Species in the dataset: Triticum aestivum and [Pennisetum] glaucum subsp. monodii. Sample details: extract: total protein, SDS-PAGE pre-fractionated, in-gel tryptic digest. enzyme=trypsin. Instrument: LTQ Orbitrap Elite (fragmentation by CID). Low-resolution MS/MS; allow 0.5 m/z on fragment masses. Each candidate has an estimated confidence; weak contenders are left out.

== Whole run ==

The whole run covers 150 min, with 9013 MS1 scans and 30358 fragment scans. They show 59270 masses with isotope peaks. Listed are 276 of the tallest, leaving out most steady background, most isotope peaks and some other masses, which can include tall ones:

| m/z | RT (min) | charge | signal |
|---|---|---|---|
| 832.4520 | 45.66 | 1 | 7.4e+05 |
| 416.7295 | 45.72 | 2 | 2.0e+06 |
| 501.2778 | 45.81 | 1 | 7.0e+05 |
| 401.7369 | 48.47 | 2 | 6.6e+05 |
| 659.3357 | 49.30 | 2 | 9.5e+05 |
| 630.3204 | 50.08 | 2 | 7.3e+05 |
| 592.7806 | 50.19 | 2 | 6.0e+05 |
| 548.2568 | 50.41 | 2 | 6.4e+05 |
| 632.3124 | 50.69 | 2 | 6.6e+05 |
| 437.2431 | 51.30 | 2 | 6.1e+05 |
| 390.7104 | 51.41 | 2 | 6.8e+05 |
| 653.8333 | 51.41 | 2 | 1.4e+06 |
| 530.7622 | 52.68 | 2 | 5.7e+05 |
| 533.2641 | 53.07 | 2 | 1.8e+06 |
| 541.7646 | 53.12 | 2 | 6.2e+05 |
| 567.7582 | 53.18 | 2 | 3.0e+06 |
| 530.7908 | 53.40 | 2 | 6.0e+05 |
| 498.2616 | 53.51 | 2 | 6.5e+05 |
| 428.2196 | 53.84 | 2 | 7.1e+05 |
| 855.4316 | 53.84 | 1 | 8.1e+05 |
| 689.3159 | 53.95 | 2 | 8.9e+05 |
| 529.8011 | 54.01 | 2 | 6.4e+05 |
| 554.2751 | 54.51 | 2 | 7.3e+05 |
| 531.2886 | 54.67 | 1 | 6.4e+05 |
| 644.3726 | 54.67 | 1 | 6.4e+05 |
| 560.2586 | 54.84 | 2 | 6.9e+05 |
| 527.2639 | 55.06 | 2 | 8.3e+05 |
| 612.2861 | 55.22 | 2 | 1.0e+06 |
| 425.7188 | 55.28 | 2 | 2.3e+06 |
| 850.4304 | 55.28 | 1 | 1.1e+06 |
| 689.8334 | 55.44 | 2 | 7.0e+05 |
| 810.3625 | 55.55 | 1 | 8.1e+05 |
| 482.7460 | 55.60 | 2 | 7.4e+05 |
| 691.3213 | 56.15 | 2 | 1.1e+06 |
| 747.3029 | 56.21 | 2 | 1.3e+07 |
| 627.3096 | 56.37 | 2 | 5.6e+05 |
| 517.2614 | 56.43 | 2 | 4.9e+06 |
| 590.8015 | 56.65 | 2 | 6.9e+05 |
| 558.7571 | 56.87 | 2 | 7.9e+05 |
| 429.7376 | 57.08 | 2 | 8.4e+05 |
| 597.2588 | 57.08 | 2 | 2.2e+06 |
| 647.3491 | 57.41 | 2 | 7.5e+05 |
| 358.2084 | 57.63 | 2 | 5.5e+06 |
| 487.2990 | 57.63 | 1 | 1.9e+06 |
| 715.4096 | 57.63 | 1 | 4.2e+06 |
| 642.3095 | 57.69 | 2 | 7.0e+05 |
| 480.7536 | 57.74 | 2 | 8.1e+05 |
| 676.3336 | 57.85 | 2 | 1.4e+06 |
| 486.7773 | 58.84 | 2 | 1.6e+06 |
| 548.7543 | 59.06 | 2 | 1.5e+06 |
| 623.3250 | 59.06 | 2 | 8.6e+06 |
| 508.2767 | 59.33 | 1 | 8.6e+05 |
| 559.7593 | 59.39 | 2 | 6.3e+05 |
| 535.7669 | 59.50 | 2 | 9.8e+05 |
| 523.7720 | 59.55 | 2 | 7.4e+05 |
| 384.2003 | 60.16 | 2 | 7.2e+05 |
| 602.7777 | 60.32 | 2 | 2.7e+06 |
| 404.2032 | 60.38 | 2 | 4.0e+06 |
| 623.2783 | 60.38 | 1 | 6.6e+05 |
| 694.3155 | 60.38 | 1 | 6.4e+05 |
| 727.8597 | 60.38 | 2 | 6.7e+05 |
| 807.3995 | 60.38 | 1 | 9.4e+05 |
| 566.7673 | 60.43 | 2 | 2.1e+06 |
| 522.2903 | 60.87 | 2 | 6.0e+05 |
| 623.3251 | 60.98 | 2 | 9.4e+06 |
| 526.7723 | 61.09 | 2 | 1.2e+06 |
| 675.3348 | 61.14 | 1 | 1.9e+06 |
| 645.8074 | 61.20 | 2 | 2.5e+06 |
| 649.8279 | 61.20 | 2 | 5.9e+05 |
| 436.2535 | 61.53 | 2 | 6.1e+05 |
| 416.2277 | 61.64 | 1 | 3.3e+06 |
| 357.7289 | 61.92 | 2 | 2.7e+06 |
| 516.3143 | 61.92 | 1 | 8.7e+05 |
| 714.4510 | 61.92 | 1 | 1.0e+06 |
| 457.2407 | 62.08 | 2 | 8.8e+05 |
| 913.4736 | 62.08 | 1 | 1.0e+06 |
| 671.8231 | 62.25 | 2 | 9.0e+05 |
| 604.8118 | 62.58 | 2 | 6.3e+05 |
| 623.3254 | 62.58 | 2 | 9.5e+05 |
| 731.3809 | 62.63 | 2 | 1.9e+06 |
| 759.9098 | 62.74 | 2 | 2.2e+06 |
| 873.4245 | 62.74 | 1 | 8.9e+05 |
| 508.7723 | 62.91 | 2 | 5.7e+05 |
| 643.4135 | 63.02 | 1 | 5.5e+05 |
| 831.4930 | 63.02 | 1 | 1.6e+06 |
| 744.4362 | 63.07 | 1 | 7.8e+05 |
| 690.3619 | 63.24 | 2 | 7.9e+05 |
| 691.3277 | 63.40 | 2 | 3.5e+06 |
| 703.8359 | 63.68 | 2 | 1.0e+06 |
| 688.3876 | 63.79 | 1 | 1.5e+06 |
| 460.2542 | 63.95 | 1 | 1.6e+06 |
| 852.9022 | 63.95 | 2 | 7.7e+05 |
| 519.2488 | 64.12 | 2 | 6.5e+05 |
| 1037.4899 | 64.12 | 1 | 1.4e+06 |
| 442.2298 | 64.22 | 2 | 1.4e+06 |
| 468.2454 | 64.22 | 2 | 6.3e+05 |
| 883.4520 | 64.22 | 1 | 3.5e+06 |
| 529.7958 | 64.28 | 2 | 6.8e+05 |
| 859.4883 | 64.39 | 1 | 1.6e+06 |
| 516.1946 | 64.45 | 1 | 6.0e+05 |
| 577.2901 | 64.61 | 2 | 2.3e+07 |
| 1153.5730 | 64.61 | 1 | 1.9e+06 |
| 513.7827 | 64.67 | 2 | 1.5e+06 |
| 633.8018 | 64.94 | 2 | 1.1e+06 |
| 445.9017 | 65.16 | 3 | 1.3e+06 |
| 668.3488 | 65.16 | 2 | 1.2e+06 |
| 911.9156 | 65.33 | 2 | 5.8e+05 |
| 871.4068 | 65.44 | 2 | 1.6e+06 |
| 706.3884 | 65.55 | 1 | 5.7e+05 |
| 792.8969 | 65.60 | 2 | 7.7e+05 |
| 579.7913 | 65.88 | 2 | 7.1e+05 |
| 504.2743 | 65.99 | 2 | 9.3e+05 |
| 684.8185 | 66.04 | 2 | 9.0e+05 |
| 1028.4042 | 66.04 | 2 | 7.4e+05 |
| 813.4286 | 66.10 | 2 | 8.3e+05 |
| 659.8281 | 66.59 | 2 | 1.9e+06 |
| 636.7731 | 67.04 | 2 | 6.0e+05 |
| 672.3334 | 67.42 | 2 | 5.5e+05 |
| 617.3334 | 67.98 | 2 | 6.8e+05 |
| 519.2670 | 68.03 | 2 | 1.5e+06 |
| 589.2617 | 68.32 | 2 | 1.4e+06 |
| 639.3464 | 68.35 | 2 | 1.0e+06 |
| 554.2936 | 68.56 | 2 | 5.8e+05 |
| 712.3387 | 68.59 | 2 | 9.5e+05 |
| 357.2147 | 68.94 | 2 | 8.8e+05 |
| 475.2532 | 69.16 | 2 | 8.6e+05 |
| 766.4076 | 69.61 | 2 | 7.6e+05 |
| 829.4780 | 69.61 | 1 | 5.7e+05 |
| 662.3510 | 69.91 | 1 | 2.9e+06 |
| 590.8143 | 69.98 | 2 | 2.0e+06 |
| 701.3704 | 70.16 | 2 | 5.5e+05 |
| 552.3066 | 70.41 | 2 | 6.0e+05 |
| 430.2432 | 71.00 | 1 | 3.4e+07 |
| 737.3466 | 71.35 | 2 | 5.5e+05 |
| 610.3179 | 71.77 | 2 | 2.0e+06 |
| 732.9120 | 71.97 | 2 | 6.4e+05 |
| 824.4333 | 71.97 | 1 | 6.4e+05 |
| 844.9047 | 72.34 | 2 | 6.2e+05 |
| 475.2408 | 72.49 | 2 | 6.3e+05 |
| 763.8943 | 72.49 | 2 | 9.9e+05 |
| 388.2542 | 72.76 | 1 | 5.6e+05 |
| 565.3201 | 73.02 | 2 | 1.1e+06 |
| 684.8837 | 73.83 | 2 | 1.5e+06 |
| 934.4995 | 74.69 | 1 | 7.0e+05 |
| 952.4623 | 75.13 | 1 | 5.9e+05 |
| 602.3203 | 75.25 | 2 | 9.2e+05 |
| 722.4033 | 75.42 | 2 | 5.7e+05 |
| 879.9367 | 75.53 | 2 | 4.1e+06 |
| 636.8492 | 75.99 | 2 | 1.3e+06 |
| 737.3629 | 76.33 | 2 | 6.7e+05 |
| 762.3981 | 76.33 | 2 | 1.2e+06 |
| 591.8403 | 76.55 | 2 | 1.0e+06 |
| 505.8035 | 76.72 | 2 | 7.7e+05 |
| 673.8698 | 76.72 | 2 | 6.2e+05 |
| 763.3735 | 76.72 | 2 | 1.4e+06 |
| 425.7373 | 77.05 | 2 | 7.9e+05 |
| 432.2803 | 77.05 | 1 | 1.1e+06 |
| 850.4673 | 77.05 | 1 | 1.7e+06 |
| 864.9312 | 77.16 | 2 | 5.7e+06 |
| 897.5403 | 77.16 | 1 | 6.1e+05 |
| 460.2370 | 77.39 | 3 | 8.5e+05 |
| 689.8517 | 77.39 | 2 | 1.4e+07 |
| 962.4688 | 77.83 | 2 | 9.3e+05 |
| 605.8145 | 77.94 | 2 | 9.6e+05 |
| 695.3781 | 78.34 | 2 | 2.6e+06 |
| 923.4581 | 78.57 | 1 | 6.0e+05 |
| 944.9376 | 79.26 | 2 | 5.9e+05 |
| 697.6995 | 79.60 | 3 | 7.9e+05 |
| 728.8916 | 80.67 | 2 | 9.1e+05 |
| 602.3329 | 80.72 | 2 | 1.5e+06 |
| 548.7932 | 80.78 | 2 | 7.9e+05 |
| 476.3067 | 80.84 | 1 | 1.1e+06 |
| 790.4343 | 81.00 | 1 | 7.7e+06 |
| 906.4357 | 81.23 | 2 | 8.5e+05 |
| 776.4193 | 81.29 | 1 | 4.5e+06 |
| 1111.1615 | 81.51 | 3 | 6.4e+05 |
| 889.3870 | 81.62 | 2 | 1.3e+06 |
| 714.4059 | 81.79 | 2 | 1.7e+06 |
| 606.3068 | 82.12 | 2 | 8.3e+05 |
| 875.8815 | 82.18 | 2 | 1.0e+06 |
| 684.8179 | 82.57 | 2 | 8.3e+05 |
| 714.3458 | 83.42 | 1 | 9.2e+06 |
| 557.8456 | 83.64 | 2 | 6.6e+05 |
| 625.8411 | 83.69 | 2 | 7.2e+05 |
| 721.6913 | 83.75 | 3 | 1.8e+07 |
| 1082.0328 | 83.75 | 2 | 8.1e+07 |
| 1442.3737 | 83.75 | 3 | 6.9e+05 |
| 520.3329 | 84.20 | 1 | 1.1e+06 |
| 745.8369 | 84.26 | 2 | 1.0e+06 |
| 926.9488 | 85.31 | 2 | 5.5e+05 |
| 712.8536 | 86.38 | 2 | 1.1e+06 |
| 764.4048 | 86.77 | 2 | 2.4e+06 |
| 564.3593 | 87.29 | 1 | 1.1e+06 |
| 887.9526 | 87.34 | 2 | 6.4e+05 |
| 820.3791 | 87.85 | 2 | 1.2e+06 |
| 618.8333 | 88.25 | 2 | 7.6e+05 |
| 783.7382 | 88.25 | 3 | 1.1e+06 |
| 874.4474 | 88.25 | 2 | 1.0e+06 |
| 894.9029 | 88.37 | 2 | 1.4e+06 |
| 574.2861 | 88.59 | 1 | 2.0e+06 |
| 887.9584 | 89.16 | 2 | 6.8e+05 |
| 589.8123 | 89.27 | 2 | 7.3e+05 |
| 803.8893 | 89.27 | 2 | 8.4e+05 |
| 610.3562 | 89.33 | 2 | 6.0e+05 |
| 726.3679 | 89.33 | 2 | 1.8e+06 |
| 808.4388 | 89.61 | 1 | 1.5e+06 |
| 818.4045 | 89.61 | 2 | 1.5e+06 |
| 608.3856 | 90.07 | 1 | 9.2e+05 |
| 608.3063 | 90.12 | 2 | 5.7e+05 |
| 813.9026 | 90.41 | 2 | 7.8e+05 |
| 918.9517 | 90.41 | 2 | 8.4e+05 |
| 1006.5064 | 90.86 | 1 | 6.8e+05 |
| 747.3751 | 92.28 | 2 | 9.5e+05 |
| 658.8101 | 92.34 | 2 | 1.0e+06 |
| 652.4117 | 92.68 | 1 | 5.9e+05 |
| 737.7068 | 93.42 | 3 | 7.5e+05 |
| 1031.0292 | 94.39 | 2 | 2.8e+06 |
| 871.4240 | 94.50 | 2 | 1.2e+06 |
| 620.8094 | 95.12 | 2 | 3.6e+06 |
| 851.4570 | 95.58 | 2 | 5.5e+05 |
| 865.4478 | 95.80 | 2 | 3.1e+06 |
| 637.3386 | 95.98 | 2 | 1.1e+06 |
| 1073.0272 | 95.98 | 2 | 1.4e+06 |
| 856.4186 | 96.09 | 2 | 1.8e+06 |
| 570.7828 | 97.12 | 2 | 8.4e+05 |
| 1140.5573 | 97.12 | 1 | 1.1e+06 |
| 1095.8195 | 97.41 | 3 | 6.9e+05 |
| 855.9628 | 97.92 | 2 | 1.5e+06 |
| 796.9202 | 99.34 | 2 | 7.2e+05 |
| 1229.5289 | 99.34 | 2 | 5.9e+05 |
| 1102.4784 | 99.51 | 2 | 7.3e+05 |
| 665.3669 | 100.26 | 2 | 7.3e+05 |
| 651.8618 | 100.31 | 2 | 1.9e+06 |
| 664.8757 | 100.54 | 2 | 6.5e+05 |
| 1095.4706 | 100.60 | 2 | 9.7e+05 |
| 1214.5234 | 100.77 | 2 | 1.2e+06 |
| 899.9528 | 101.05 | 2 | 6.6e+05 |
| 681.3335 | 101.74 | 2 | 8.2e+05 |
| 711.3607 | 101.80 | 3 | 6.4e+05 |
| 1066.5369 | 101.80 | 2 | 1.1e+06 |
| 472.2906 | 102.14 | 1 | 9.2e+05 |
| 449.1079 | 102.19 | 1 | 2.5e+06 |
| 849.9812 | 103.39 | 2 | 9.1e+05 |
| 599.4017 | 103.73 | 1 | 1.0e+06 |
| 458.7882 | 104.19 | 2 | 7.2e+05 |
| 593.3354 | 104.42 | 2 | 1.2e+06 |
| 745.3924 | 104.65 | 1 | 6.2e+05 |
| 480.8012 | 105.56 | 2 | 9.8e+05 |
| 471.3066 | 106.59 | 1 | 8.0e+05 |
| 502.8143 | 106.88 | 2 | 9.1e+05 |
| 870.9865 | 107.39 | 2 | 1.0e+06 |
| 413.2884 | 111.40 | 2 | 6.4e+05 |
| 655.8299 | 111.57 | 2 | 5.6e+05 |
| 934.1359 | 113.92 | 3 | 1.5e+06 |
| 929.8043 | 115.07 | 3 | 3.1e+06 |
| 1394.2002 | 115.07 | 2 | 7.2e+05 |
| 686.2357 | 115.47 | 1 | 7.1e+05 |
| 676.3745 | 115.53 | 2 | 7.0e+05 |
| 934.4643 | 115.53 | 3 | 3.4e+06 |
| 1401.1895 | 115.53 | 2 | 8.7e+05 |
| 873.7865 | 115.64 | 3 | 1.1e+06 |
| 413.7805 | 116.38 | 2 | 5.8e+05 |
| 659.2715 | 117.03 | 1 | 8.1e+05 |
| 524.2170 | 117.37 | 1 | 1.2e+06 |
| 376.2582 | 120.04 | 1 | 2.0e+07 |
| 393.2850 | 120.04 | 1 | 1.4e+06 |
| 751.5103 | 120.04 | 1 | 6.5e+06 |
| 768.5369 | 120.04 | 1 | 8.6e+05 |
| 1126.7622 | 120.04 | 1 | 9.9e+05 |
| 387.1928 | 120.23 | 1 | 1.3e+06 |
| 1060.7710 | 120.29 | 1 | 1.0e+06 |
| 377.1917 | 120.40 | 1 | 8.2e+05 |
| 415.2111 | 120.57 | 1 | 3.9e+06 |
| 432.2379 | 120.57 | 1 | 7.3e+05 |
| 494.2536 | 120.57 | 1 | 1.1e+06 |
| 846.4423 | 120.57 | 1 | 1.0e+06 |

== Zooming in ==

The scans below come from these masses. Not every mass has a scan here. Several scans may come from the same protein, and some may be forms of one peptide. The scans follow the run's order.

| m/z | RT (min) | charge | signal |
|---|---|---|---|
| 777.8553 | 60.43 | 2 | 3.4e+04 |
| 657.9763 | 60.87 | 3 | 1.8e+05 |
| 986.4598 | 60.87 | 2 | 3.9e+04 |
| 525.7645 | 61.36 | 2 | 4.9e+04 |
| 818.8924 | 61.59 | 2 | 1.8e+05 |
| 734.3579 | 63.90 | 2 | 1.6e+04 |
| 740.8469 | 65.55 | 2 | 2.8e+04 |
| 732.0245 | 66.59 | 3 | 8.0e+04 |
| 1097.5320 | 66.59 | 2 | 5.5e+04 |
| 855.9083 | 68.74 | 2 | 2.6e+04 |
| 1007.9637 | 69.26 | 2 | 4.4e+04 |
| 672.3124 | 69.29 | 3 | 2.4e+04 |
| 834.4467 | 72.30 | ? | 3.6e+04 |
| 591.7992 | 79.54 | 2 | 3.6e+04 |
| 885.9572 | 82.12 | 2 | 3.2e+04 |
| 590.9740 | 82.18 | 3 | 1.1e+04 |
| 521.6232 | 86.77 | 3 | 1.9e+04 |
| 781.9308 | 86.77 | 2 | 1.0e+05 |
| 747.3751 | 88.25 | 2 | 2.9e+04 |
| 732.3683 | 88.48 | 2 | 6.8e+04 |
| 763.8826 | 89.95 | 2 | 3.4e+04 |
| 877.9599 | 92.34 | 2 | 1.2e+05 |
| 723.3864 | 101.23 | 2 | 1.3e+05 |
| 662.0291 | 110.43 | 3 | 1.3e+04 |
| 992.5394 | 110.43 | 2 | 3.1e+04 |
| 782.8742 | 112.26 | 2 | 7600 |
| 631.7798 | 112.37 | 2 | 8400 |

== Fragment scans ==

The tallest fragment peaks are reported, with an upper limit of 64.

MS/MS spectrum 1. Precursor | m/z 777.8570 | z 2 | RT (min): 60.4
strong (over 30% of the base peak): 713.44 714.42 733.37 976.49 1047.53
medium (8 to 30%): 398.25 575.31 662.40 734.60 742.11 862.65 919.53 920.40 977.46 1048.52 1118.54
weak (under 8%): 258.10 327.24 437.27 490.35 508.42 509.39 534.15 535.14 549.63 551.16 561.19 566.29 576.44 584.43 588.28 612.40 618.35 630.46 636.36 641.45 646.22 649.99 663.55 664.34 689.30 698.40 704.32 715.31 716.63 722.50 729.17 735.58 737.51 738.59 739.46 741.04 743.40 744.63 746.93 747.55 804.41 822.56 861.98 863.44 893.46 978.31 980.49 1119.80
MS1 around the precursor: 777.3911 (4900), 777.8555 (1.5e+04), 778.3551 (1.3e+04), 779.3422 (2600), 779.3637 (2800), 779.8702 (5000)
Candidates:
1. YSADAAGGEASGELTR [0.99]
Source protein: Serine/threonine-protein phosphatase (LOC123102098, A0A3B6KCU5, Triticum aestivum)
Labelled peaks: 258.10 y2-H2O; 437.27 b4; 490.35 b5-H2O; 561.19 b6-H2O; 575.31 y5; 576.44 y5 iso1; 618.35 b7-H2O; 636.36 b7; 662.40 y6; 663.55 y6 iso1; 733.37 y7; 804.41 b9-H2O; 862.65 y8; 893.46 b10; 919.53 y9; 920.40 y9 iso1; 976.49 y10; 977.46 y10 iso1; 980.49 b11; 1047.53 y11; 1048.52 y11 iso1; 1118.54 y12

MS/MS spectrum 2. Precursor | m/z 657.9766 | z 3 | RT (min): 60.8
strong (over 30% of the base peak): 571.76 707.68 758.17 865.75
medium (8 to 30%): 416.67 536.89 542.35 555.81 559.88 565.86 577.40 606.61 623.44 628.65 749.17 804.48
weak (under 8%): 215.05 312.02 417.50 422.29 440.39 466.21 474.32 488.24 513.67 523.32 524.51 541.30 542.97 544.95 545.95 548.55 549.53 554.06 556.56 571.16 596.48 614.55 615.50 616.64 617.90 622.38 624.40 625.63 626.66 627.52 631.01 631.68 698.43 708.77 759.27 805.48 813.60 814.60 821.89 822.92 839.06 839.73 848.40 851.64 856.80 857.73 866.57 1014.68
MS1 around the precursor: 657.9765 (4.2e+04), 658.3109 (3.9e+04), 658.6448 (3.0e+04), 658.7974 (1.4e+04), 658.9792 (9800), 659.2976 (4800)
Candidates:
1. ELSQTDSTYDSEKLAER [0.99]
Source protein: RuBisCO large subunit-binding protein subunit alpha, chloroplastic (CFC21_081117, A0A9R1L3L2, Triticum aestivum)
Labelled peaks: 215.05 a2; 416.67 y7²⁺; 474.32 y8²⁺; 488.24 y4; 541.30 b5-H2O; 542.35 b5-NH3 or y14-H2O³⁺; 555.81 y9²⁺; 577.40 y15³⁺; 606.61 y10²⁺; 707.68 y12²⁺; 749.17 y13-H2O²⁺ or y13-NH3²⁺; 758.17 y13²⁺; 821.89 y14²⁺; 865.75 y15²⁺

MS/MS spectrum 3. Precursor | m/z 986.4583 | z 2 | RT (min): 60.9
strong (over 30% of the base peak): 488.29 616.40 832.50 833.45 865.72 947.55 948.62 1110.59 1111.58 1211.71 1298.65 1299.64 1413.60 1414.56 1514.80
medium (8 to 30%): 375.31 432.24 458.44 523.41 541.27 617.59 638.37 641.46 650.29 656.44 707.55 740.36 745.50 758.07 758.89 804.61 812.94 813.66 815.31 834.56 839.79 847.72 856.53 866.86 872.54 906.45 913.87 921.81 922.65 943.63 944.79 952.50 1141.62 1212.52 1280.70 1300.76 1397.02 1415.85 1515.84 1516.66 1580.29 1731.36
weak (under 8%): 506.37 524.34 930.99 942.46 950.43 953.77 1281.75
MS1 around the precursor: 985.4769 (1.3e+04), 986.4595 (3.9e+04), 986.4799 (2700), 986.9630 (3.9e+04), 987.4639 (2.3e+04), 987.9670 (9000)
The same neutral mass as scan 2, in a different charge state and at about the same time. Shared peaks include that scan's y4, y12²⁺, y13²⁺ and y15²⁺.
Candidates:
1. ELSQTDSTYDSEKLAER [0.99]
Source protein: RuBisCO large subunit-binding protein subunit alpha, chloroplastic (CFC21_081117, A0A9R1L3L2, Triticum aestivum)
Labelled peaks: 375.31 y3; 488.29 y4; 541.27 b5-H2O; 616.40 y5; 617.59 y5 iso1; 656.44 b6-H2O; 707.55 y12²⁺; 745.50 y6; 758.07 y13²⁺; 812.94 y14-H2O²⁺; 832.50 y7; 833.45 y7 iso1; 856.53 y15-H2O²⁺; 865.72 y15²⁺; 947.55 y8; 948.62 y8 iso1; 1110.59 y9; 1111.58 y9 iso1; 1211.71 y10; 1212.52 y10 iso1; 1280.70 y11-H2O; 1281.75 y11-H2O iso1; 1298.65 y11; 1299.64 y11 iso1; 1413.60 y12; 1414.56 y12 iso1; 1514.80 y13; 1515.84 y13 iso1

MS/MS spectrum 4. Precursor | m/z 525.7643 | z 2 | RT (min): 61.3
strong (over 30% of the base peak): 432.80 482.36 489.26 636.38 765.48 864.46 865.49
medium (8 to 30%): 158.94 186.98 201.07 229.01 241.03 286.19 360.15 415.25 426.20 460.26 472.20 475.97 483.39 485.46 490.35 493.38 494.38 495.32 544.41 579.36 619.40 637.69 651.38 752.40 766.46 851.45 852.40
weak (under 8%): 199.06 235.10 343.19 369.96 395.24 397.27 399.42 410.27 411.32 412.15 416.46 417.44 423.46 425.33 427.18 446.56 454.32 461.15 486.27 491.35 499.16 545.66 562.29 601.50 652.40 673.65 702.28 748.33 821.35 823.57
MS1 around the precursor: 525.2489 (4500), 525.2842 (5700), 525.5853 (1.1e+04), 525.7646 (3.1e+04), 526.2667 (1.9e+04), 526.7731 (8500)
Candidates:
1. SVVEFENAR [0.99]
Source protein: RuBisCO large subunit-binding protein subunit alpha, chloroplastic (CFC21_081117, A0A9R1L3L2, Triticum aestivum)
Labelled peaks: 286.19 b3; 343.19 y3-NH3; 360.15 y3; 397.27 b4-H2O; 415.25 b4; 432.80 y7²⁺; 472.20 y4-NH3; 482.36 y8²⁺; 489.26 y4; 490.35 y4 iso1; 562.29 b5; 636.38 y5; 748.33 y6-NH3; 765.48 y6; 766.46 y6 iso1; 864.46 y7; 865.49 y7 iso1

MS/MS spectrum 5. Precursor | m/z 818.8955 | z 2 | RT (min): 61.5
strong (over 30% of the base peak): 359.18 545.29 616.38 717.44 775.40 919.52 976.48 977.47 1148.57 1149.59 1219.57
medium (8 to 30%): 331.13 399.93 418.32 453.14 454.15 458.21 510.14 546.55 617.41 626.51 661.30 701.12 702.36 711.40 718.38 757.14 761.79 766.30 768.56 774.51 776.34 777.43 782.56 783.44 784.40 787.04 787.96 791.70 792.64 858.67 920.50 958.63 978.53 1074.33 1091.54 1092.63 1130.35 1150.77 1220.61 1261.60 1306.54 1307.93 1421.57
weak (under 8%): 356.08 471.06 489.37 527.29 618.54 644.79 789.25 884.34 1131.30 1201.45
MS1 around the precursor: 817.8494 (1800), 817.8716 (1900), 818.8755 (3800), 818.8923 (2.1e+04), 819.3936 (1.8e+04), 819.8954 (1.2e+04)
Candidates:
1. TNDSAGDGTTTASVLAR [0.99]
Source protein: RuBisCO large subunit-binding protein subunit alpha, chloroplastic (CFC21_081117, A0A9R1L3L2, Triticum aestivum)
Labelled peaks: 331.13 b3; 359.18 y3; 458.21 y4; 471.06 b5-H2O; 527.29 y5-H2O; 545.29 y5; 546.55 y11²⁺; 616.38 y6; 617.41 y6 iso1; 644.79 y14-H2O²⁺; 661.30 b7; 711.40 y15²⁺; 717.44 y7; 718.38 y7 iso1; 768.56 y16²⁺; 919.52 y9; 920.50 y9 iso1; 976.48 y10; 977.47 y10 iso1; 1074.33 b12-H2O; 1091.54 y11; 1092.63 y11 iso1; 1148.57 y12; 1149.59 y12 iso1; 1219.57 y13; 1220.61 y13 iso1; 1261.60 b14-NH3; 1306.54 y14; 1421.57 y15

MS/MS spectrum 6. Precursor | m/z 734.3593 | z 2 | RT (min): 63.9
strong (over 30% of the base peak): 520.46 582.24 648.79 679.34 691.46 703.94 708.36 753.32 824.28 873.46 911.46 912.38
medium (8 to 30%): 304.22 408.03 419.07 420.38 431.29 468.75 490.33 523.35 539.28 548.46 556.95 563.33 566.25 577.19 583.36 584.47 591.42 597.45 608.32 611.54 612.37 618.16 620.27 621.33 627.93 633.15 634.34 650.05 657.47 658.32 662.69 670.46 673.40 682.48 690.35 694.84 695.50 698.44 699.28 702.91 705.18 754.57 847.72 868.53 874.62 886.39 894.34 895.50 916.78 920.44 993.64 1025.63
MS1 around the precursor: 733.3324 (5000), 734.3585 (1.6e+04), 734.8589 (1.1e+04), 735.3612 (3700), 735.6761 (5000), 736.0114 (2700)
Candidates:
1. EVQSLSAK(+43.01)YDER [0.90]
Source protein: Calcium-binding EF hand family protein (CFC21_106020, A0A9R1MDL2, Triticum aestivum)
Labelled peaks: 304.22 y2; 419.07 y3; 539.28 b5-H2O; 582.24 y4; 583.36 y4 iso1; 753.32 y5; 824.28 y6; 868.53 b8-H2O; 886.39 b8; 911.46 y7; 912.38 y7 iso1

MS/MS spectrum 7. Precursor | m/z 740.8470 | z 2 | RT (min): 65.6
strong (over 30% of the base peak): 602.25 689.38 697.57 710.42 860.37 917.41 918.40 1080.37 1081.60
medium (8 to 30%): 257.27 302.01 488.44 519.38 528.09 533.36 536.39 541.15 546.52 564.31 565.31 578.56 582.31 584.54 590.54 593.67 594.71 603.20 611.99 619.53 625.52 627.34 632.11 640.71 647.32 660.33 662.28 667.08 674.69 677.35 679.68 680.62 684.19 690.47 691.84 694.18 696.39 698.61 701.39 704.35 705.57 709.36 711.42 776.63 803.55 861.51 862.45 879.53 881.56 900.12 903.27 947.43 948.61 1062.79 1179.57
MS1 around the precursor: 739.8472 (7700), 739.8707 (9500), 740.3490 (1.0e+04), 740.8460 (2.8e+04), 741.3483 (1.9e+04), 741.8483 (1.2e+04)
Candidates:
1. GMLVYGGNSPTNDR [0.95]
Source protein: Nitrile-specifier protein 5 (LOC123103355, A0A3B6KFE8, Triticum aestivum)
Labelled peaks: 302.01 b3; 564.31 b5; 590.54 y11²⁺; 602.25 y5; 660.33 b7-H2O; 689.38 y6; 690.47 y6 iso1; 803.55 y7; 860.37 y8; 861.51 y8 iso1; 862.45 b9-NH3; 879.53 b9; 917.41 y9; 918.40 y9 iso1; 1080.37 y10; 1179.57 y11

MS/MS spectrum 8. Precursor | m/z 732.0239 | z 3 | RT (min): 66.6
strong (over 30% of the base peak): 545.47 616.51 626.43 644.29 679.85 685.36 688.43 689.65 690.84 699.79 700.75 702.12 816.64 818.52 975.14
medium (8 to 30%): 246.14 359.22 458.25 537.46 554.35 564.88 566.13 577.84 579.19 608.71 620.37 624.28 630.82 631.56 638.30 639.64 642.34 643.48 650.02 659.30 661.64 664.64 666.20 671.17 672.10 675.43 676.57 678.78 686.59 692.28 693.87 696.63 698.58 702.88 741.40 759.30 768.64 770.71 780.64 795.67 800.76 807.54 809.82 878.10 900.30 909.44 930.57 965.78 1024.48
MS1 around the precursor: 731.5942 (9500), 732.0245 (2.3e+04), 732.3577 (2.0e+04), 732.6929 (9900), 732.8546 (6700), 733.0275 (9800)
Candidates:
1. EVASK(+43.01)TNDSAGDGTTTASVLAR [0.20]
2. (+43.01)-EVASKTNDSAGDGTTTASVLAR [0.15]
3. none of these [0.65]
The fragments leave the site open.
Source protein: RuBisCO large subunit-binding protein subunit alpha, chloroplastic (CFC21_081117, A0A9R1L3L2, Triticum aestivum), if the peptide is right
Labelled peaks (top candidate): 246.14 y2; 359.22 y3; 458.25 y4; 545.47 y5; 616.51 y6; 638.30 b13²⁺; 642.34 b6-NH3; 659.30 b6; 679.85 b14-H2O²⁺; 768.64 y16²⁺; 816.64 b17-H2O²⁺; 818.52 y8; 975.14 b20²⁺

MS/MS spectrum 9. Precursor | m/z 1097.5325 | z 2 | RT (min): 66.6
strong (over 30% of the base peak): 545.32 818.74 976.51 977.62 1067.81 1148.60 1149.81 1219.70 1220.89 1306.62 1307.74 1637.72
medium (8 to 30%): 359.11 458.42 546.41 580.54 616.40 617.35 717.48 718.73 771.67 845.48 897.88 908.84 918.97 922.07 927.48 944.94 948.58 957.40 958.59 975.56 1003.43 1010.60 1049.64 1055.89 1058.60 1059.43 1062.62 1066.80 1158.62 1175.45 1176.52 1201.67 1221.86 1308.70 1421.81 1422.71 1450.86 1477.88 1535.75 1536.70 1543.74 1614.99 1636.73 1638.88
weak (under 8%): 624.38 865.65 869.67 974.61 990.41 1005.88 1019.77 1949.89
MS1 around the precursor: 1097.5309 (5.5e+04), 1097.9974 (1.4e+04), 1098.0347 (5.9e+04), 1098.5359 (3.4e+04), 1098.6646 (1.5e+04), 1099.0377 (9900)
Compared with scan 5, the neutral mass is about 557.27 Da heavier. Recurring here: scan 5's y5, y6, y7, y10, y12, y13, y14 and y15.
Candidates:
1. EVASK(+43.01)TNDSAGDGTTTASVLAR [0.85]
2. none of these [0.15]
Source protein: RuBisCO large subunit-binding protein subunit alpha, chloroplastic (CFC21_081117, A0A9R1L3L2, Triticum aestivum)
Labelled peaks: 359.11 y3 or a4; 458.42 y4; 545.32 y5; 616.40 y6; 617.35 y6 iso1; 717.48 y7; 818.74 y17²⁺; 957.40 b9-H2O; 958.59 y10-H2O; 974.61 y20-H2O²⁺; 975.56 b9; 976.51 y10; 977.62 y10 iso1; 1010.60 b21²⁺; 1148.60 y12; 1201.67 y13-H2O; 1219.70 y13; 1220.89 y13 iso1; 1306.62 y14; 1307.74 y14 iso1; 1421.81 y15; 1535.75 y16; 1536.70 y16 iso1; 1636.73 y17

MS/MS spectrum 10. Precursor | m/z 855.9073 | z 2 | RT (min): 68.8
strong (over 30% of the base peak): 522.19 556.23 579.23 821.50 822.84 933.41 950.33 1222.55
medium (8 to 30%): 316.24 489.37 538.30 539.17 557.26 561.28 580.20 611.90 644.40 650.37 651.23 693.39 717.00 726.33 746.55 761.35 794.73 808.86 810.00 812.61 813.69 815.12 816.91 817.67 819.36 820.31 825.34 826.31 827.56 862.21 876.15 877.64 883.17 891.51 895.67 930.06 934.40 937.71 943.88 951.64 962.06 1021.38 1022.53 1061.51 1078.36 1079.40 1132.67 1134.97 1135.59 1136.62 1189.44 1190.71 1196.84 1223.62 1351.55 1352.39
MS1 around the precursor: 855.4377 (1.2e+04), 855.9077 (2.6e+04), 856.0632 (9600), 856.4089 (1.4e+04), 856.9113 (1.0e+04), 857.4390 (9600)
Candidates:
1. FLVESGGAEGNAGPSYR [0.99]
Source protein: Long-chain-fatty-acid--CoA ligase (CFC21_107487, A0A9R1MGE0, Triticum aestivum)
Labelled peaks: 489.37 b4; 522.19 y4; 561.28 y5-H2O; 579.23 y5; 580.20 y5 iso1; 611.90 y13²⁺; 650.37 y6; 651.23 y6 iso1; 761.35 b8; 821.50 y8; 933.41 y9-NH3; 934.40 y9-NH3 iso1; 950.33 y9; 1021.38 y10; 1061.51 b11; 1078.36 y11; 1079.40 y11 iso1; 1132.67 b12; 1135.59 y12; 1136.62 y12 iso1; 1189.44 b13; 1222.55 y13; 1223.62 y13 iso1; 1351.55 y14

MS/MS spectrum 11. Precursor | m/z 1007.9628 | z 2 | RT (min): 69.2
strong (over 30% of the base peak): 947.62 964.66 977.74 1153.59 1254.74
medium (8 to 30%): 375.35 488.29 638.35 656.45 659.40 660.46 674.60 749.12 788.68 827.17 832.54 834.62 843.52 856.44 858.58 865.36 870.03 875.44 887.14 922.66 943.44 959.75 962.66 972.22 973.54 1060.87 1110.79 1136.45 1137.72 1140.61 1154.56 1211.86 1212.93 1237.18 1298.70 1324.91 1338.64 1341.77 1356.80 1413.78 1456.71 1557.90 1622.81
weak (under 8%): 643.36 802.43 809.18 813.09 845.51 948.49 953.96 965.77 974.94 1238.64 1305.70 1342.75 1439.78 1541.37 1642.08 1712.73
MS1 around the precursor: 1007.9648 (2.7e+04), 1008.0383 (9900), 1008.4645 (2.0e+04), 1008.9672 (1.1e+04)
Compared with scan 2, the neutral mass is about 43.00 Da heavier. Recurring here: scan 2's y4. Moved by the same mass, divided by the ion's charge: scan 2's y14²⁺ to 843.52, y15²⁺ to 887.14.
Candidates:
1. ELSQTDSTYDSEK(+43.01)LAER [0.90]
Source protein: RuBisCO large subunit-binding protein subunit alpha, chloroplastic (CFC21_081117, A0A9R1L3L2, Triticum aestivum)
Labelled peaks: 375.35 y3; 488.29 y4; 656.45 b6-H2O; 659.40 y5; 660.46 y5 iso1; 674.60 b6; 788.68 y6; 834.62 y14-H2O²⁺ or a8; 843.52 y14²⁺; 845.51 b8-NH3; 856.44 b15²⁺; 858.58 y7-NH3; 875.44 y7; 887.14 y15²⁺; 943.44 y16²⁺; 973.54 y8-NH3; 1140.61 b10; 1153.59 y9; 1154.56 y9 iso1; 1254.74 y10; 1338.64 b12-H2O; 1341.77 y11; 1342.75 y11 iso1; 1356.80 b12; 1439.78 y12-NH3; 1456.71 y12; 1557.90 y13; 1622.81 b14-H2O

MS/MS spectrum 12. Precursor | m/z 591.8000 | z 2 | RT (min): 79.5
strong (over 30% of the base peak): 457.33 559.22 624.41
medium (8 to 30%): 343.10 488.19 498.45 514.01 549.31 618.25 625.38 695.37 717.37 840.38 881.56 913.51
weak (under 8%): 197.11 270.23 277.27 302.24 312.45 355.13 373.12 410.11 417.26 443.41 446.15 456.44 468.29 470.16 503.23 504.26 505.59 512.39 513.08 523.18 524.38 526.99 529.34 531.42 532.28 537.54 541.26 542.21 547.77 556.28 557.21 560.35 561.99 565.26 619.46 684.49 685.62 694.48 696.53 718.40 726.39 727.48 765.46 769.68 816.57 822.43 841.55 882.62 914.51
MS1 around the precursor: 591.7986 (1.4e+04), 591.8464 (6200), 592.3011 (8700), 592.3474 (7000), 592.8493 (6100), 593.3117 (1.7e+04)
Candidates:
1. DGEWAPALPAR [0.99]
Source protein: P-type Ca(2+) transporter (CFC21_005226, A0A9R1IP72, Triticum aestivum)
Labelled peaks: 302.24 b3; 343.10 y3; 470.16 b4-H2O; 488.19 b4; 541.26 b5-H2O; 559.22 b5; 560.35 b5 iso1; 624.41 y6; 625.38 y6 iso1; 695.37 y7; 696.53 y7 iso1; 822.43 b8-H2O; 840.38 b8; 841.55 b8 iso1; 881.56 y8; 882.62 y8 iso1

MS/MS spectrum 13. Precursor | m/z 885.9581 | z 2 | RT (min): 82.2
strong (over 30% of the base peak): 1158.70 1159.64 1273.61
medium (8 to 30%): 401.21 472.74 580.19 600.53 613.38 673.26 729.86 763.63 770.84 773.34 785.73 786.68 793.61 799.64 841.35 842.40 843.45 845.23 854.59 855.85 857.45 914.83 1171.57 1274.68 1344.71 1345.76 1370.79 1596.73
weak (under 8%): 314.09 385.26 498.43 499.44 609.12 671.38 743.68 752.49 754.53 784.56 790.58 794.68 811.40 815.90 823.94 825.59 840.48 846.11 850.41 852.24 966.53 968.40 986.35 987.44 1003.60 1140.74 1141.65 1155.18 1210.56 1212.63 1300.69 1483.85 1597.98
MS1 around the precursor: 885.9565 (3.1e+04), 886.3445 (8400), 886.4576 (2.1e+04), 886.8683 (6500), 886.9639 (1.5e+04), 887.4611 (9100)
Candidates:
1. AIELADPM(+15.99)ENAGAALIR [0.99]
Source protein: RuBisCO large subunit-binding protein subunit alpha, chloroplastic (CFC21_081117, A0A9R1L3L2, Triticum aestivum)
Labelled peaks: 314.09 b3; 401.21 y3; 498.43 b5; 580.19 y11²⁺; 600.53 y6; 613.38 b6; 671.38 y7; 673.26 y13²⁺; 729.86 y14²⁺; 850.41 y16²⁺; 857.45 b8; 914.83 y9; 968.40 b9-H2O; 986.35 b9; 1140.74 y11-H2O; 1141.65 y11-NH3; 1158.70 y11; 1159.64 y11 iso1; 1171.57 b11; 1210.56 b12-H2O; 1273.61 y12; 1274.68 y12 iso1; 1344.71 y13; 1345.76 y13 iso1; 1370.79 b14; 1483.85 b15; 1596.73 b16

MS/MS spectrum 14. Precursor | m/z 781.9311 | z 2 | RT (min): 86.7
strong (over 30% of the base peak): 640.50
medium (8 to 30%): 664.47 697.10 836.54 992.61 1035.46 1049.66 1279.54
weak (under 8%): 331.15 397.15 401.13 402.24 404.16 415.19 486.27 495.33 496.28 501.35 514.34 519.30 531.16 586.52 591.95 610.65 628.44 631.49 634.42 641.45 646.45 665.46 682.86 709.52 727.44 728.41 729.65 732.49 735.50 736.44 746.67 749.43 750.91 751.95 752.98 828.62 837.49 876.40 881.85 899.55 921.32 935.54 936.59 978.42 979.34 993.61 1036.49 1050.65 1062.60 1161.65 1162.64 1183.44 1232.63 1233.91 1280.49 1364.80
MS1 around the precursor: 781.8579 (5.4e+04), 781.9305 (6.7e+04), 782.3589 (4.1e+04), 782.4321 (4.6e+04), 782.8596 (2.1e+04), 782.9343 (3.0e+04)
Candidates:
1. VVDSLGGVTAYVAGVR [0.99]
Source protein: Dienelactone hydrolase domain-containing protein (LOC123092707, A0A3B5Z013, Triticum aestivum)
Labelled peaks: 402.24 y4; 501.35 y5; 514.34 b5; 628.44 b7; 664.47 y6; 665.46 y6 iso1; 709.52 b8-H2O; 727.44 b8; 728.41 b8 iso1; 735.50 y7; 736.44 y7 iso1; 836.54 y8; 837.49 y8 iso1; 899.55 b10; 935.54 y9; 936.59 y9 iso1; 992.61 y10; 993.61 y10 iso1; 1049.66 y11; 1050.65 y11 iso1; 1062.60 b11; 1162.64 y12

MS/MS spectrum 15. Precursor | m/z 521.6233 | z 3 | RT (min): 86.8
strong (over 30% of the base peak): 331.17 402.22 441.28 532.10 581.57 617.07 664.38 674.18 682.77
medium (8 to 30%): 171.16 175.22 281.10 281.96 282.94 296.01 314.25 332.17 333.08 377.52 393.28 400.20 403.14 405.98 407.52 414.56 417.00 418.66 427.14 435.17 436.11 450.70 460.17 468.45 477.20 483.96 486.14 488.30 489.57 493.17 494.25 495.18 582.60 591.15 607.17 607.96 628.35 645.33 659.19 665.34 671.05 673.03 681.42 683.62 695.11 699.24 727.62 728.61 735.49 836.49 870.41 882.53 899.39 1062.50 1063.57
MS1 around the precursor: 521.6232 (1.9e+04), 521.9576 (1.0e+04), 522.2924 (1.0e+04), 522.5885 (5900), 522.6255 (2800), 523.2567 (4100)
Same neutral mass as scan 14, at another charge and at about the same time. The peaks in common include scan 14's b7, b10, b11, y4, y6, y7 and y8.
Candidates:
1. VVDSLGGVTAYVAGVR [0.99]
Source protein: Dienelactone hydrolase domain-containing protein (LOC123092707, A0A3B5Z013, Triticum aestivum)
Labelled peaks: 171.16 a2; 175.22 y1; 314.25 b3 or y3-NH3; 331.17 y3; 402.22 y4; 403.14 y4 iso1; 418.66 y8²⁺; 441.28 b10-H2O²⁺; 450.70 b10²⁺; 468.45 y9²⁺; 532.10 b11²⁺; 581.57 b12²⁺ or y12²⁺; 617.07 b13²⁺; 628.35 b7; 645.33 b14²⁺; 664.38 y6; 665.34 y6 iso1; 682.77 y14²⁺; 695.11 b15²⁺; 735.49 y7; 836.49 y8; 899.39 b10; 1062.50 b11; 1063.57 b11 iso1

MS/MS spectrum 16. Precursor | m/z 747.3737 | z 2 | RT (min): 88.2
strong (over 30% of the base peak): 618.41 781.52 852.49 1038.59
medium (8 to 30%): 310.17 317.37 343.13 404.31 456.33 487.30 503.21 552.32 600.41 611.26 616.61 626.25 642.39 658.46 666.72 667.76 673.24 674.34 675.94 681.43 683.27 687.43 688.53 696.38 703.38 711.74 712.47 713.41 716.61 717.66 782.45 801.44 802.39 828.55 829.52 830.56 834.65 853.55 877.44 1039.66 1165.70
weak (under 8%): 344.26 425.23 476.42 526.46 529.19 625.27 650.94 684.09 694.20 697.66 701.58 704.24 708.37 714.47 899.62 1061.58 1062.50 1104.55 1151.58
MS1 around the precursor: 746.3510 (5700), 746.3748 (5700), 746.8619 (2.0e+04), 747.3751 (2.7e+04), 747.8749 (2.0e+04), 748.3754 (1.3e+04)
Candidates:
1. LNDLWAYDVTAGR [0.99]
Source protein: Nitrile-specifier protein 5 (LOC123103355, A0A3B6KFE8, Triticum aestivum)
Labelled peaks: 343.13 b3; 404.31 y4; 456.33 b4; 503.21 y5; 600.41 y6-H2O; 618.41 y6; 625.27 b5-NH3; 642.39 b5; 696.38 b6-NH3; 713.41 b6; 714.47 b6 iso1; 781.52 y7; 782.45 y7 iso1; 852.49 y8; 853.55 y8 iso1; 1038.59 y9; 1039.66 y9 iso1; 1062.50 a9; 1151.58 y10

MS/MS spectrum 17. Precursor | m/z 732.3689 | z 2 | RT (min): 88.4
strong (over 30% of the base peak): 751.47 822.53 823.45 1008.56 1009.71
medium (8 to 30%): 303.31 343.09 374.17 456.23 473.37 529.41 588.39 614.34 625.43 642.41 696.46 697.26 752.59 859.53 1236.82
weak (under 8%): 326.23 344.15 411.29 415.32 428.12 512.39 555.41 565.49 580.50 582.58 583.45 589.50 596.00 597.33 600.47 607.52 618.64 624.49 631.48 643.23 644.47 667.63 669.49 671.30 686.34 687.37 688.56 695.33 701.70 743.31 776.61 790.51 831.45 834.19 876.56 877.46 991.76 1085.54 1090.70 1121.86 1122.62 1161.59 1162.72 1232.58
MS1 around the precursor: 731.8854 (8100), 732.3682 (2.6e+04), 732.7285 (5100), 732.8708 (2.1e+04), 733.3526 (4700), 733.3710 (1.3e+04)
Candidates:
1. LNDLWAYDVAAGR [0.99]
Source protein: a variant or close relative of Nitrile-specifier protein 5 (LOC123103355, A0A3B6KFE8, Triticum aestivum)
Labelled peaks: 303.31 y3; 326.23 b3-NH3; 343.09 b3; 374.17 y4; 456.23 b4; 473.37 y5; 588.39 y6; 589.50 y6 iso1; 614.34 a5; 624.49 b5-H2O; 625.43 b5-NH3; 642.41 b5; 643.23 b5 iso1; 696.46 b6-NH3; 751.47 y7; 752.59 y7 iso1; 822.53 y8; 823.45 y8 iso1; 859.53 b7-NH3; 876.56 b7; 1008.56 y9; 1009.71 y9 iso1; 1090.70 b9; 1161.59 b10; 1162.72 b10 iso1; 1232.58 b11; 1236.82 y11

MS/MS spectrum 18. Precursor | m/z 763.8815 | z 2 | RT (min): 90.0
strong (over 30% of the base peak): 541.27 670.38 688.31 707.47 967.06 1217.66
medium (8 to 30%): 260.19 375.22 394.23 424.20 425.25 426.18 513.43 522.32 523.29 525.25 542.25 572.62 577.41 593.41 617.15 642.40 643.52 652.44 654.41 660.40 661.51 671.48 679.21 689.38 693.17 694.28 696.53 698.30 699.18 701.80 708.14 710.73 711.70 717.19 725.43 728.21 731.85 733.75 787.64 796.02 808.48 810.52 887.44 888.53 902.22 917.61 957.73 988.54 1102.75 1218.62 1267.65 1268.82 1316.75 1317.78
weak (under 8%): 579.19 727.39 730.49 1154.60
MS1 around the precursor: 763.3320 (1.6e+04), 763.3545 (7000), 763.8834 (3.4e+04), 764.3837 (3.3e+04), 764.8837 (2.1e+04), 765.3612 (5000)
Candidates:
1. LPVDNTMYAFDLK [0.99]
Source protein: Nitrile-specifier protein 5 (LOC123103355, A0A3B6KFE8, Triticum aestivum)
Labelled peaks: 260.19 y2; 375.22 y3; 522.32 y4 or b5-NH3; 593.41 y5; 707.47 y12²⁺; 887.44 y7; 888.53 y7 iso1; 988.54 y8; 1217.66 y10; 1218.62 y10 iso1; 1267.65 b11; 1268.82 b11 iso1; 1316.75 y11; 1317.78 y11 iso1

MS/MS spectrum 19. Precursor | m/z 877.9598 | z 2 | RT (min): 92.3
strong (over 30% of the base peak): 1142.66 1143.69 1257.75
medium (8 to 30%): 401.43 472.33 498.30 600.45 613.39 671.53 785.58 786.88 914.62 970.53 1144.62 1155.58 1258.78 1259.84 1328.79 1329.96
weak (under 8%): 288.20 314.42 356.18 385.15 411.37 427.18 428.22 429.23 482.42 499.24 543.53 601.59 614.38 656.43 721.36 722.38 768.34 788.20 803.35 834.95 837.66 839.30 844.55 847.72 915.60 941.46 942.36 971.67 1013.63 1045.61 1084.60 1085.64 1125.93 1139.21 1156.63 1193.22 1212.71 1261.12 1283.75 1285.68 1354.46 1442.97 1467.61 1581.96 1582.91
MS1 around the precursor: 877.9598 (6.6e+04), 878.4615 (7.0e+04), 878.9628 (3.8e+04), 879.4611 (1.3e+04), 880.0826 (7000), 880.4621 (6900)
Against scan 13, the neutral mass is about 16.00 Da lighter. Shared peaks include that scan's b5, b6, y3, y6, y7 and y9. Shifted by that mass: scan 13's b9 to 970.53, b11 to 1155.58, y11 to 1142.66, y12 to 1257.75, y13 to 1328.79.
Candidates:
1. AIELADPMENAGAALIR [0.99]
Source protein: RuBisCO large subunit-binding protein subunit alpha, chloroplastic (CFC21_081117, A0A9R1L3L2, Triticum aestivum)
Labelled peaks: 288.20 y2; 401.43 y3; 472.33 y4; 498.30 b5; 499.24 b5 iso1; 543.53 y5; 600.45 y6; 601.59 y6 iso1; 613.39 b6; 614.38 b6 iso1; 671.53 y7; 785.58 y8; 914.62 y9; 915.60 y9 iso1; 970.53 b9; 971.67 b9 iso1; 1045.61 y10; 1084.60 b10; 1142.66 y11; 1143.69 y11 iso1; 1155.58 b11; 1156.63 b11 iso1; 1212.71 b12; 1257.75 y12; 1258.78 y12 iso1; 1283.75 b13; 1328.79 y13; 1329.96 y13 iso1

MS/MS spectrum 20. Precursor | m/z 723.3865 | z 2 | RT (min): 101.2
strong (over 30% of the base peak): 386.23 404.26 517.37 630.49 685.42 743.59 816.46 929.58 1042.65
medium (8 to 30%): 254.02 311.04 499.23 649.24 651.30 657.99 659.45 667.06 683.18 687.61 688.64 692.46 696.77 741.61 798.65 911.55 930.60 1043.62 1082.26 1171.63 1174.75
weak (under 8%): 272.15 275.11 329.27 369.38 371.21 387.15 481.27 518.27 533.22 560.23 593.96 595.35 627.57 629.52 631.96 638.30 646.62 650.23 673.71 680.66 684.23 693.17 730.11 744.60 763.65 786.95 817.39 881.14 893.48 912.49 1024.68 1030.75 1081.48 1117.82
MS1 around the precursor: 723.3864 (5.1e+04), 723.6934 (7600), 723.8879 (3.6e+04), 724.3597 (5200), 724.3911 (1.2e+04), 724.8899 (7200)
Candidates:
1. (+42.01)-AGTGSTWLLLEQK [0.99]
Source protein: Nitrile-specifier protein 5 (LOC123103355, A0A3B6KFE8, Triticum aestivum)
Labelled peaks: 272.15 b3; 275.11 y2; 329.27 b4; 404.26 y3; 499.23 b6-H2O; 517.37 y4; 518.27 y4 iso1; 630.49 y5; 657.99 y12-H2O²⁺; 667.06 y12²⁺; 685.42 b7-H2O; 743.59 y6; 744.60 y6 iso1; 816.46 b8; 817.39 b8 iso1; 911.55 b9-H2O; 912.49 b9-H2O iso1; 929.58 y7 or b9; 1024.68 b10-H2O; 1030.75 y8; 1042.65 b10; 1043.62 b10 iso1; 1117.82 y9; 1171.63 b11; 1174.75 y10

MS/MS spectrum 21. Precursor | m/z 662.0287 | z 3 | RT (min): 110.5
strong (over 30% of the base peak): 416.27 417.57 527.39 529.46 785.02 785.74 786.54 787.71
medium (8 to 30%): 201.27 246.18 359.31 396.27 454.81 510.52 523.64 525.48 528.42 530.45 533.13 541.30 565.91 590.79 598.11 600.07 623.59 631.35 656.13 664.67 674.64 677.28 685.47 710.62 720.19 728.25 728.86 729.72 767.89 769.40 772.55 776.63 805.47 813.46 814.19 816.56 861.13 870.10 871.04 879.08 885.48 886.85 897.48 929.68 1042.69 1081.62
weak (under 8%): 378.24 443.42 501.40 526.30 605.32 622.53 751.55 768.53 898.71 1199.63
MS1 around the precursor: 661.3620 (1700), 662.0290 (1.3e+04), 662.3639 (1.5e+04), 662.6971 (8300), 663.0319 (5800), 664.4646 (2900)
Candidates:
1. DLGQLIEQTTVEQLGIAR [0.99]
Source protein: RuBisCO large subunit-binding protein subunit alpha, chloroplastic (CFC21_081117, A0A9R1L3L2, Triticum aestivum)
Labelled peaks: 201.27 a2; 246.18 y2; 359.31 y3; 396.27 b4-H2O; 416.27 y4; 443.42 y8²⁺; 527.39 b5; 528.42 b5 iso1; 529.46 y5; 530.45 y5 iso1; 600.07 b11²⁺; 622.53 b6-H2O; 729.72 y13²⁺; 751.55 b7-H2O; 768.53 y7-H2O; 769.40 b7; 785.02 b14²⁺; 786.54 y7; 787.71 y7 iso1; 813.46 b15²⁺; 861.13 b16-H2O²⁺; 885.48 y8; 897.48 b8; 1081.62 b10-H2O

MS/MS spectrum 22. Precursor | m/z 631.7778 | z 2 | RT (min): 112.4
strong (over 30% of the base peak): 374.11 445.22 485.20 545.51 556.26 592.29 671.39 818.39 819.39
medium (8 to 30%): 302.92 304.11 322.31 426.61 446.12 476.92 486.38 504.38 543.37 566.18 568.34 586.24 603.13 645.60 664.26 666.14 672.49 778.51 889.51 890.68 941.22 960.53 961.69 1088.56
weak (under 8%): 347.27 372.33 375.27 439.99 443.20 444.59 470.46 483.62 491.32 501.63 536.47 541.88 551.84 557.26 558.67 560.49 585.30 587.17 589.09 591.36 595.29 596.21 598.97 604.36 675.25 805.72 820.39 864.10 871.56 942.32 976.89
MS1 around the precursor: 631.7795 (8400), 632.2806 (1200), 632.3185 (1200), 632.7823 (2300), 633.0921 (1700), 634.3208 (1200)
Candidates:
1. (+42.01)-MEAAFDAYFR [0.99]
Source protein: Calcium-binding EF hand family protein (CFC21_106020, A0A9R1MDL2, Triticum aestivum)
Labelled peaks: 302.92 b2; 322.31 y2; 374.11 b3; 375.27 b3 iso1; 445.22 b4; 446.12 b4 iso1; 485.20 y3; 486.38 y3 iso1; 545.51 y9²⁺; 556.26 y4; 557.26 y4 iso1; 592.29 b5; 671.39 y5; 672.49 y5 iso1; 778.51 b7; 818.39 y6; 819.39 y6 iso1; 871.56 y7-H2O; 889.51 y7; 890.68 y7 iso1; 941.22 b8; 942.32 b8 iso1; 960.53 y8; 961.69 y8 iso1; 1088.56 b9

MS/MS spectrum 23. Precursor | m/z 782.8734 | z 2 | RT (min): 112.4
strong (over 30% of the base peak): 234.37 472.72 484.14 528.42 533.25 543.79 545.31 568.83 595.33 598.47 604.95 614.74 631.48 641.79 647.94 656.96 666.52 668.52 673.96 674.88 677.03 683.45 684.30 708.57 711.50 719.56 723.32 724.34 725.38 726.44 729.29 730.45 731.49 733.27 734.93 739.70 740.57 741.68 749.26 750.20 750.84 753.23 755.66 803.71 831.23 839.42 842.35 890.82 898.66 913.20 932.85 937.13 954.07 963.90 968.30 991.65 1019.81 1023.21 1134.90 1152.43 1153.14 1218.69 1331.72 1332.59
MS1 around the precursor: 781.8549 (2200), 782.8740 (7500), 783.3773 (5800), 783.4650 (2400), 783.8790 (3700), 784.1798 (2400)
Candidates:
1. (+42.01)-ADALDM(+15.99)SLDDLISK [0.98]
Source protein: RRM domain-containing protein (A0A3B6LKK1, Triticum aestivum)
Labelled peaks: 234.37 y2; 528.42 b5; 803.71 y7; 890.82 y8; 1218.69 b11; 1331.72 b12

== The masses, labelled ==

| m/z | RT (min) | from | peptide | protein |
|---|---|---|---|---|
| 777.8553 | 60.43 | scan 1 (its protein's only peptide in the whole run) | YSADAAGGEASGELTR | Serine/threonine-protein phosphatase (A0A3B6KCU5) (rests on one peptide) |
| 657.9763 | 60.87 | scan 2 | ELSQTDSTYDSEKLAER | RuBisCO large subunit-binding protein subunit alpha, chloroplastic (A0A9R1L3L2) |
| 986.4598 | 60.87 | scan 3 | ELSQTDSTYDSEKLAER | RuBisCO large subunit-binding protein subunit alpha, chloroplastic (A0A9R1L3L2) |
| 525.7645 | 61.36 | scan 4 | SVVEFENAR | RuBisCO large subunit-binding protein subunit alpha, chloroplastic (A0A9R1L3L2) |
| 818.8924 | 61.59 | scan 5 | TNDSAGDGTTTASVLAR | RuBisCO large subunit-binding protein subunit alpha, chloroplastic (A0A9R1L3L2) |
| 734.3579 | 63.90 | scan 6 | EVQSLSAK(+43.01)YDER | Calcium-binding EF hand family protein (A0A9R1MDL2) |
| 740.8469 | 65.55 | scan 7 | GMLVYGGNSPTNDR | Nitrile-specifier protein 5 (A0A3B6KFE8) |
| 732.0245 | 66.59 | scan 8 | EVASK(+43.01)TNDSAGDGTTTASVLAR (only a guess) | RuBisCO large subunit-binding protein subunit alpha, chloroplastic (A0A9R1L3L2), if the peptide is right |
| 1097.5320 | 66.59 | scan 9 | EVASK(+43.01)TNDSAGDGTTTASVLAR | RuBisCO large subunit-binding protein subunit alpha, chloroplastic (A0A9R1L3L2) |
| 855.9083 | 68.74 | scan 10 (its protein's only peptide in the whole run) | FLVESGGAEGNAGPSYR | Long-chain-fatty-acid--CoA ligase (A0A9R1MGE0) (rests on one peptide) |
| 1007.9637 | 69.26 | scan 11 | ELSQTDSTYDSEK(+43.01)LAER | RuBisCO large subunit-binding protein subunit alpha, chloroplastic (A0A9R1L3L2) |
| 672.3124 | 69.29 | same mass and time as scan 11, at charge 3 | ELSQTDSTYDSEK(+43.01)LAER | RuBisCO large subunit-binding protein subunit alpha, chloroplastic (A0A9R1L3L2) |
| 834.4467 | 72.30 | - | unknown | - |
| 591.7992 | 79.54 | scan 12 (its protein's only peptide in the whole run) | DGEWAPALPAR | P-type Ca(2+) transporter (A0A9R1IP72) (rests on one peptide) |
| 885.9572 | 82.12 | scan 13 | AIELADPM(+15.99)ENAGAALIR | RuBisCO large subunit-binding protein subunit alpha, chloroplastic (A0A9R1L3L2) |
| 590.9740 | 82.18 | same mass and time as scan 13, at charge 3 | AIELADPM(+15.99)ENAGAALIR | RuBisCO large subunit-binding protein subunit alpha, chloroplastic (A0A9R1L3L2) |
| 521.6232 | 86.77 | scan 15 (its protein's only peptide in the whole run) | VVDSLGGVTAYVAGVR | Dienelactone hydrolase domain-containing protein (A0A3B5Z013) (rests on one peptide) |
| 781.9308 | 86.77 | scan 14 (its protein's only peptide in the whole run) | VVDSLGGVTAYVAGVR | Dienelactone hydrolase domain-containing protein (A0A3B5Z013) (rests on one peptide) |
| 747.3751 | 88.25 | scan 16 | LNDLWAYDVTAGR | Nitrile-specifier protein 5 (A0A3B6KFE8) |
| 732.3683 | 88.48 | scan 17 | LNDLWAYDVAAGR | a variant or close relative of Nitrile-specifier protein 5 (A0A3B6KFE8) |
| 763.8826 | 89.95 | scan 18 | LPVDNTMYAFDLK | Nitrile-specifier protein 5 (A0A3B6KFE8) |
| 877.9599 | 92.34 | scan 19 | AIELADPMENAGAALIR | RuBisCO large subunit-binding protein subunit alpha, chloroplastic (A0A9R1L3L2) |
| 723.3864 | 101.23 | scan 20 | (+42.01)-AGTGSTWLLLEQK | Nitrile-specifier protein 5 (A0A3B6KFE8) |
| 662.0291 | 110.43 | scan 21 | DLGQLIEQTTVEQLGIAR | RuBisCO large subunit-binding protein subunit alpha, chloroplastic (A0A9R1L3L2) |
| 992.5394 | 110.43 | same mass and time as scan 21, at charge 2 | DLGQLIEQTTVEQLGIAR | RuBisCO large subunit-binding protein subunit alpha, chloroplastic (A0A9R1L3L2) |
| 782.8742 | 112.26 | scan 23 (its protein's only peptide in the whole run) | (+42.01)-ADALDM(+15.99)SLDDLISK | RRM domain-containing protein (A0A3B6LKK1) (rests on one peptide) |
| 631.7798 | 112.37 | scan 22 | (+42.01)-MEAAFDAYFR | Calcium-binding EF hand family protein (A0A9R1MDL2) |

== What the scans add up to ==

- Scans 2, 3, 4, 5, 9, 11, 13, 19 and 21: 6 peptides of RuBisCO large subunit-binding protein subunit alpha, chloroplastic (CFC21_081117, A0A9R1L3L2, Triticum aestivum). These scans cover residues 105-143, 257-265, 350-367 and 398-414 of its 588 residues. Scan 8 may belong here too.
- Scans 6 and 22: 2 peptides of Calcium-binding EF hand family protein (CFC21_106020, A0A9R1MDL2, Triticum aestivum). These scans cover residues 1-10 and 660-671 of its 1299 residues.
- Scans 7, 16, 17, 18 and 20: 5 peptides of Nitrile-specifier protein 5 (LOC123103355, A0A3B6KFE8, Triticum aestivum) or of its close relatives.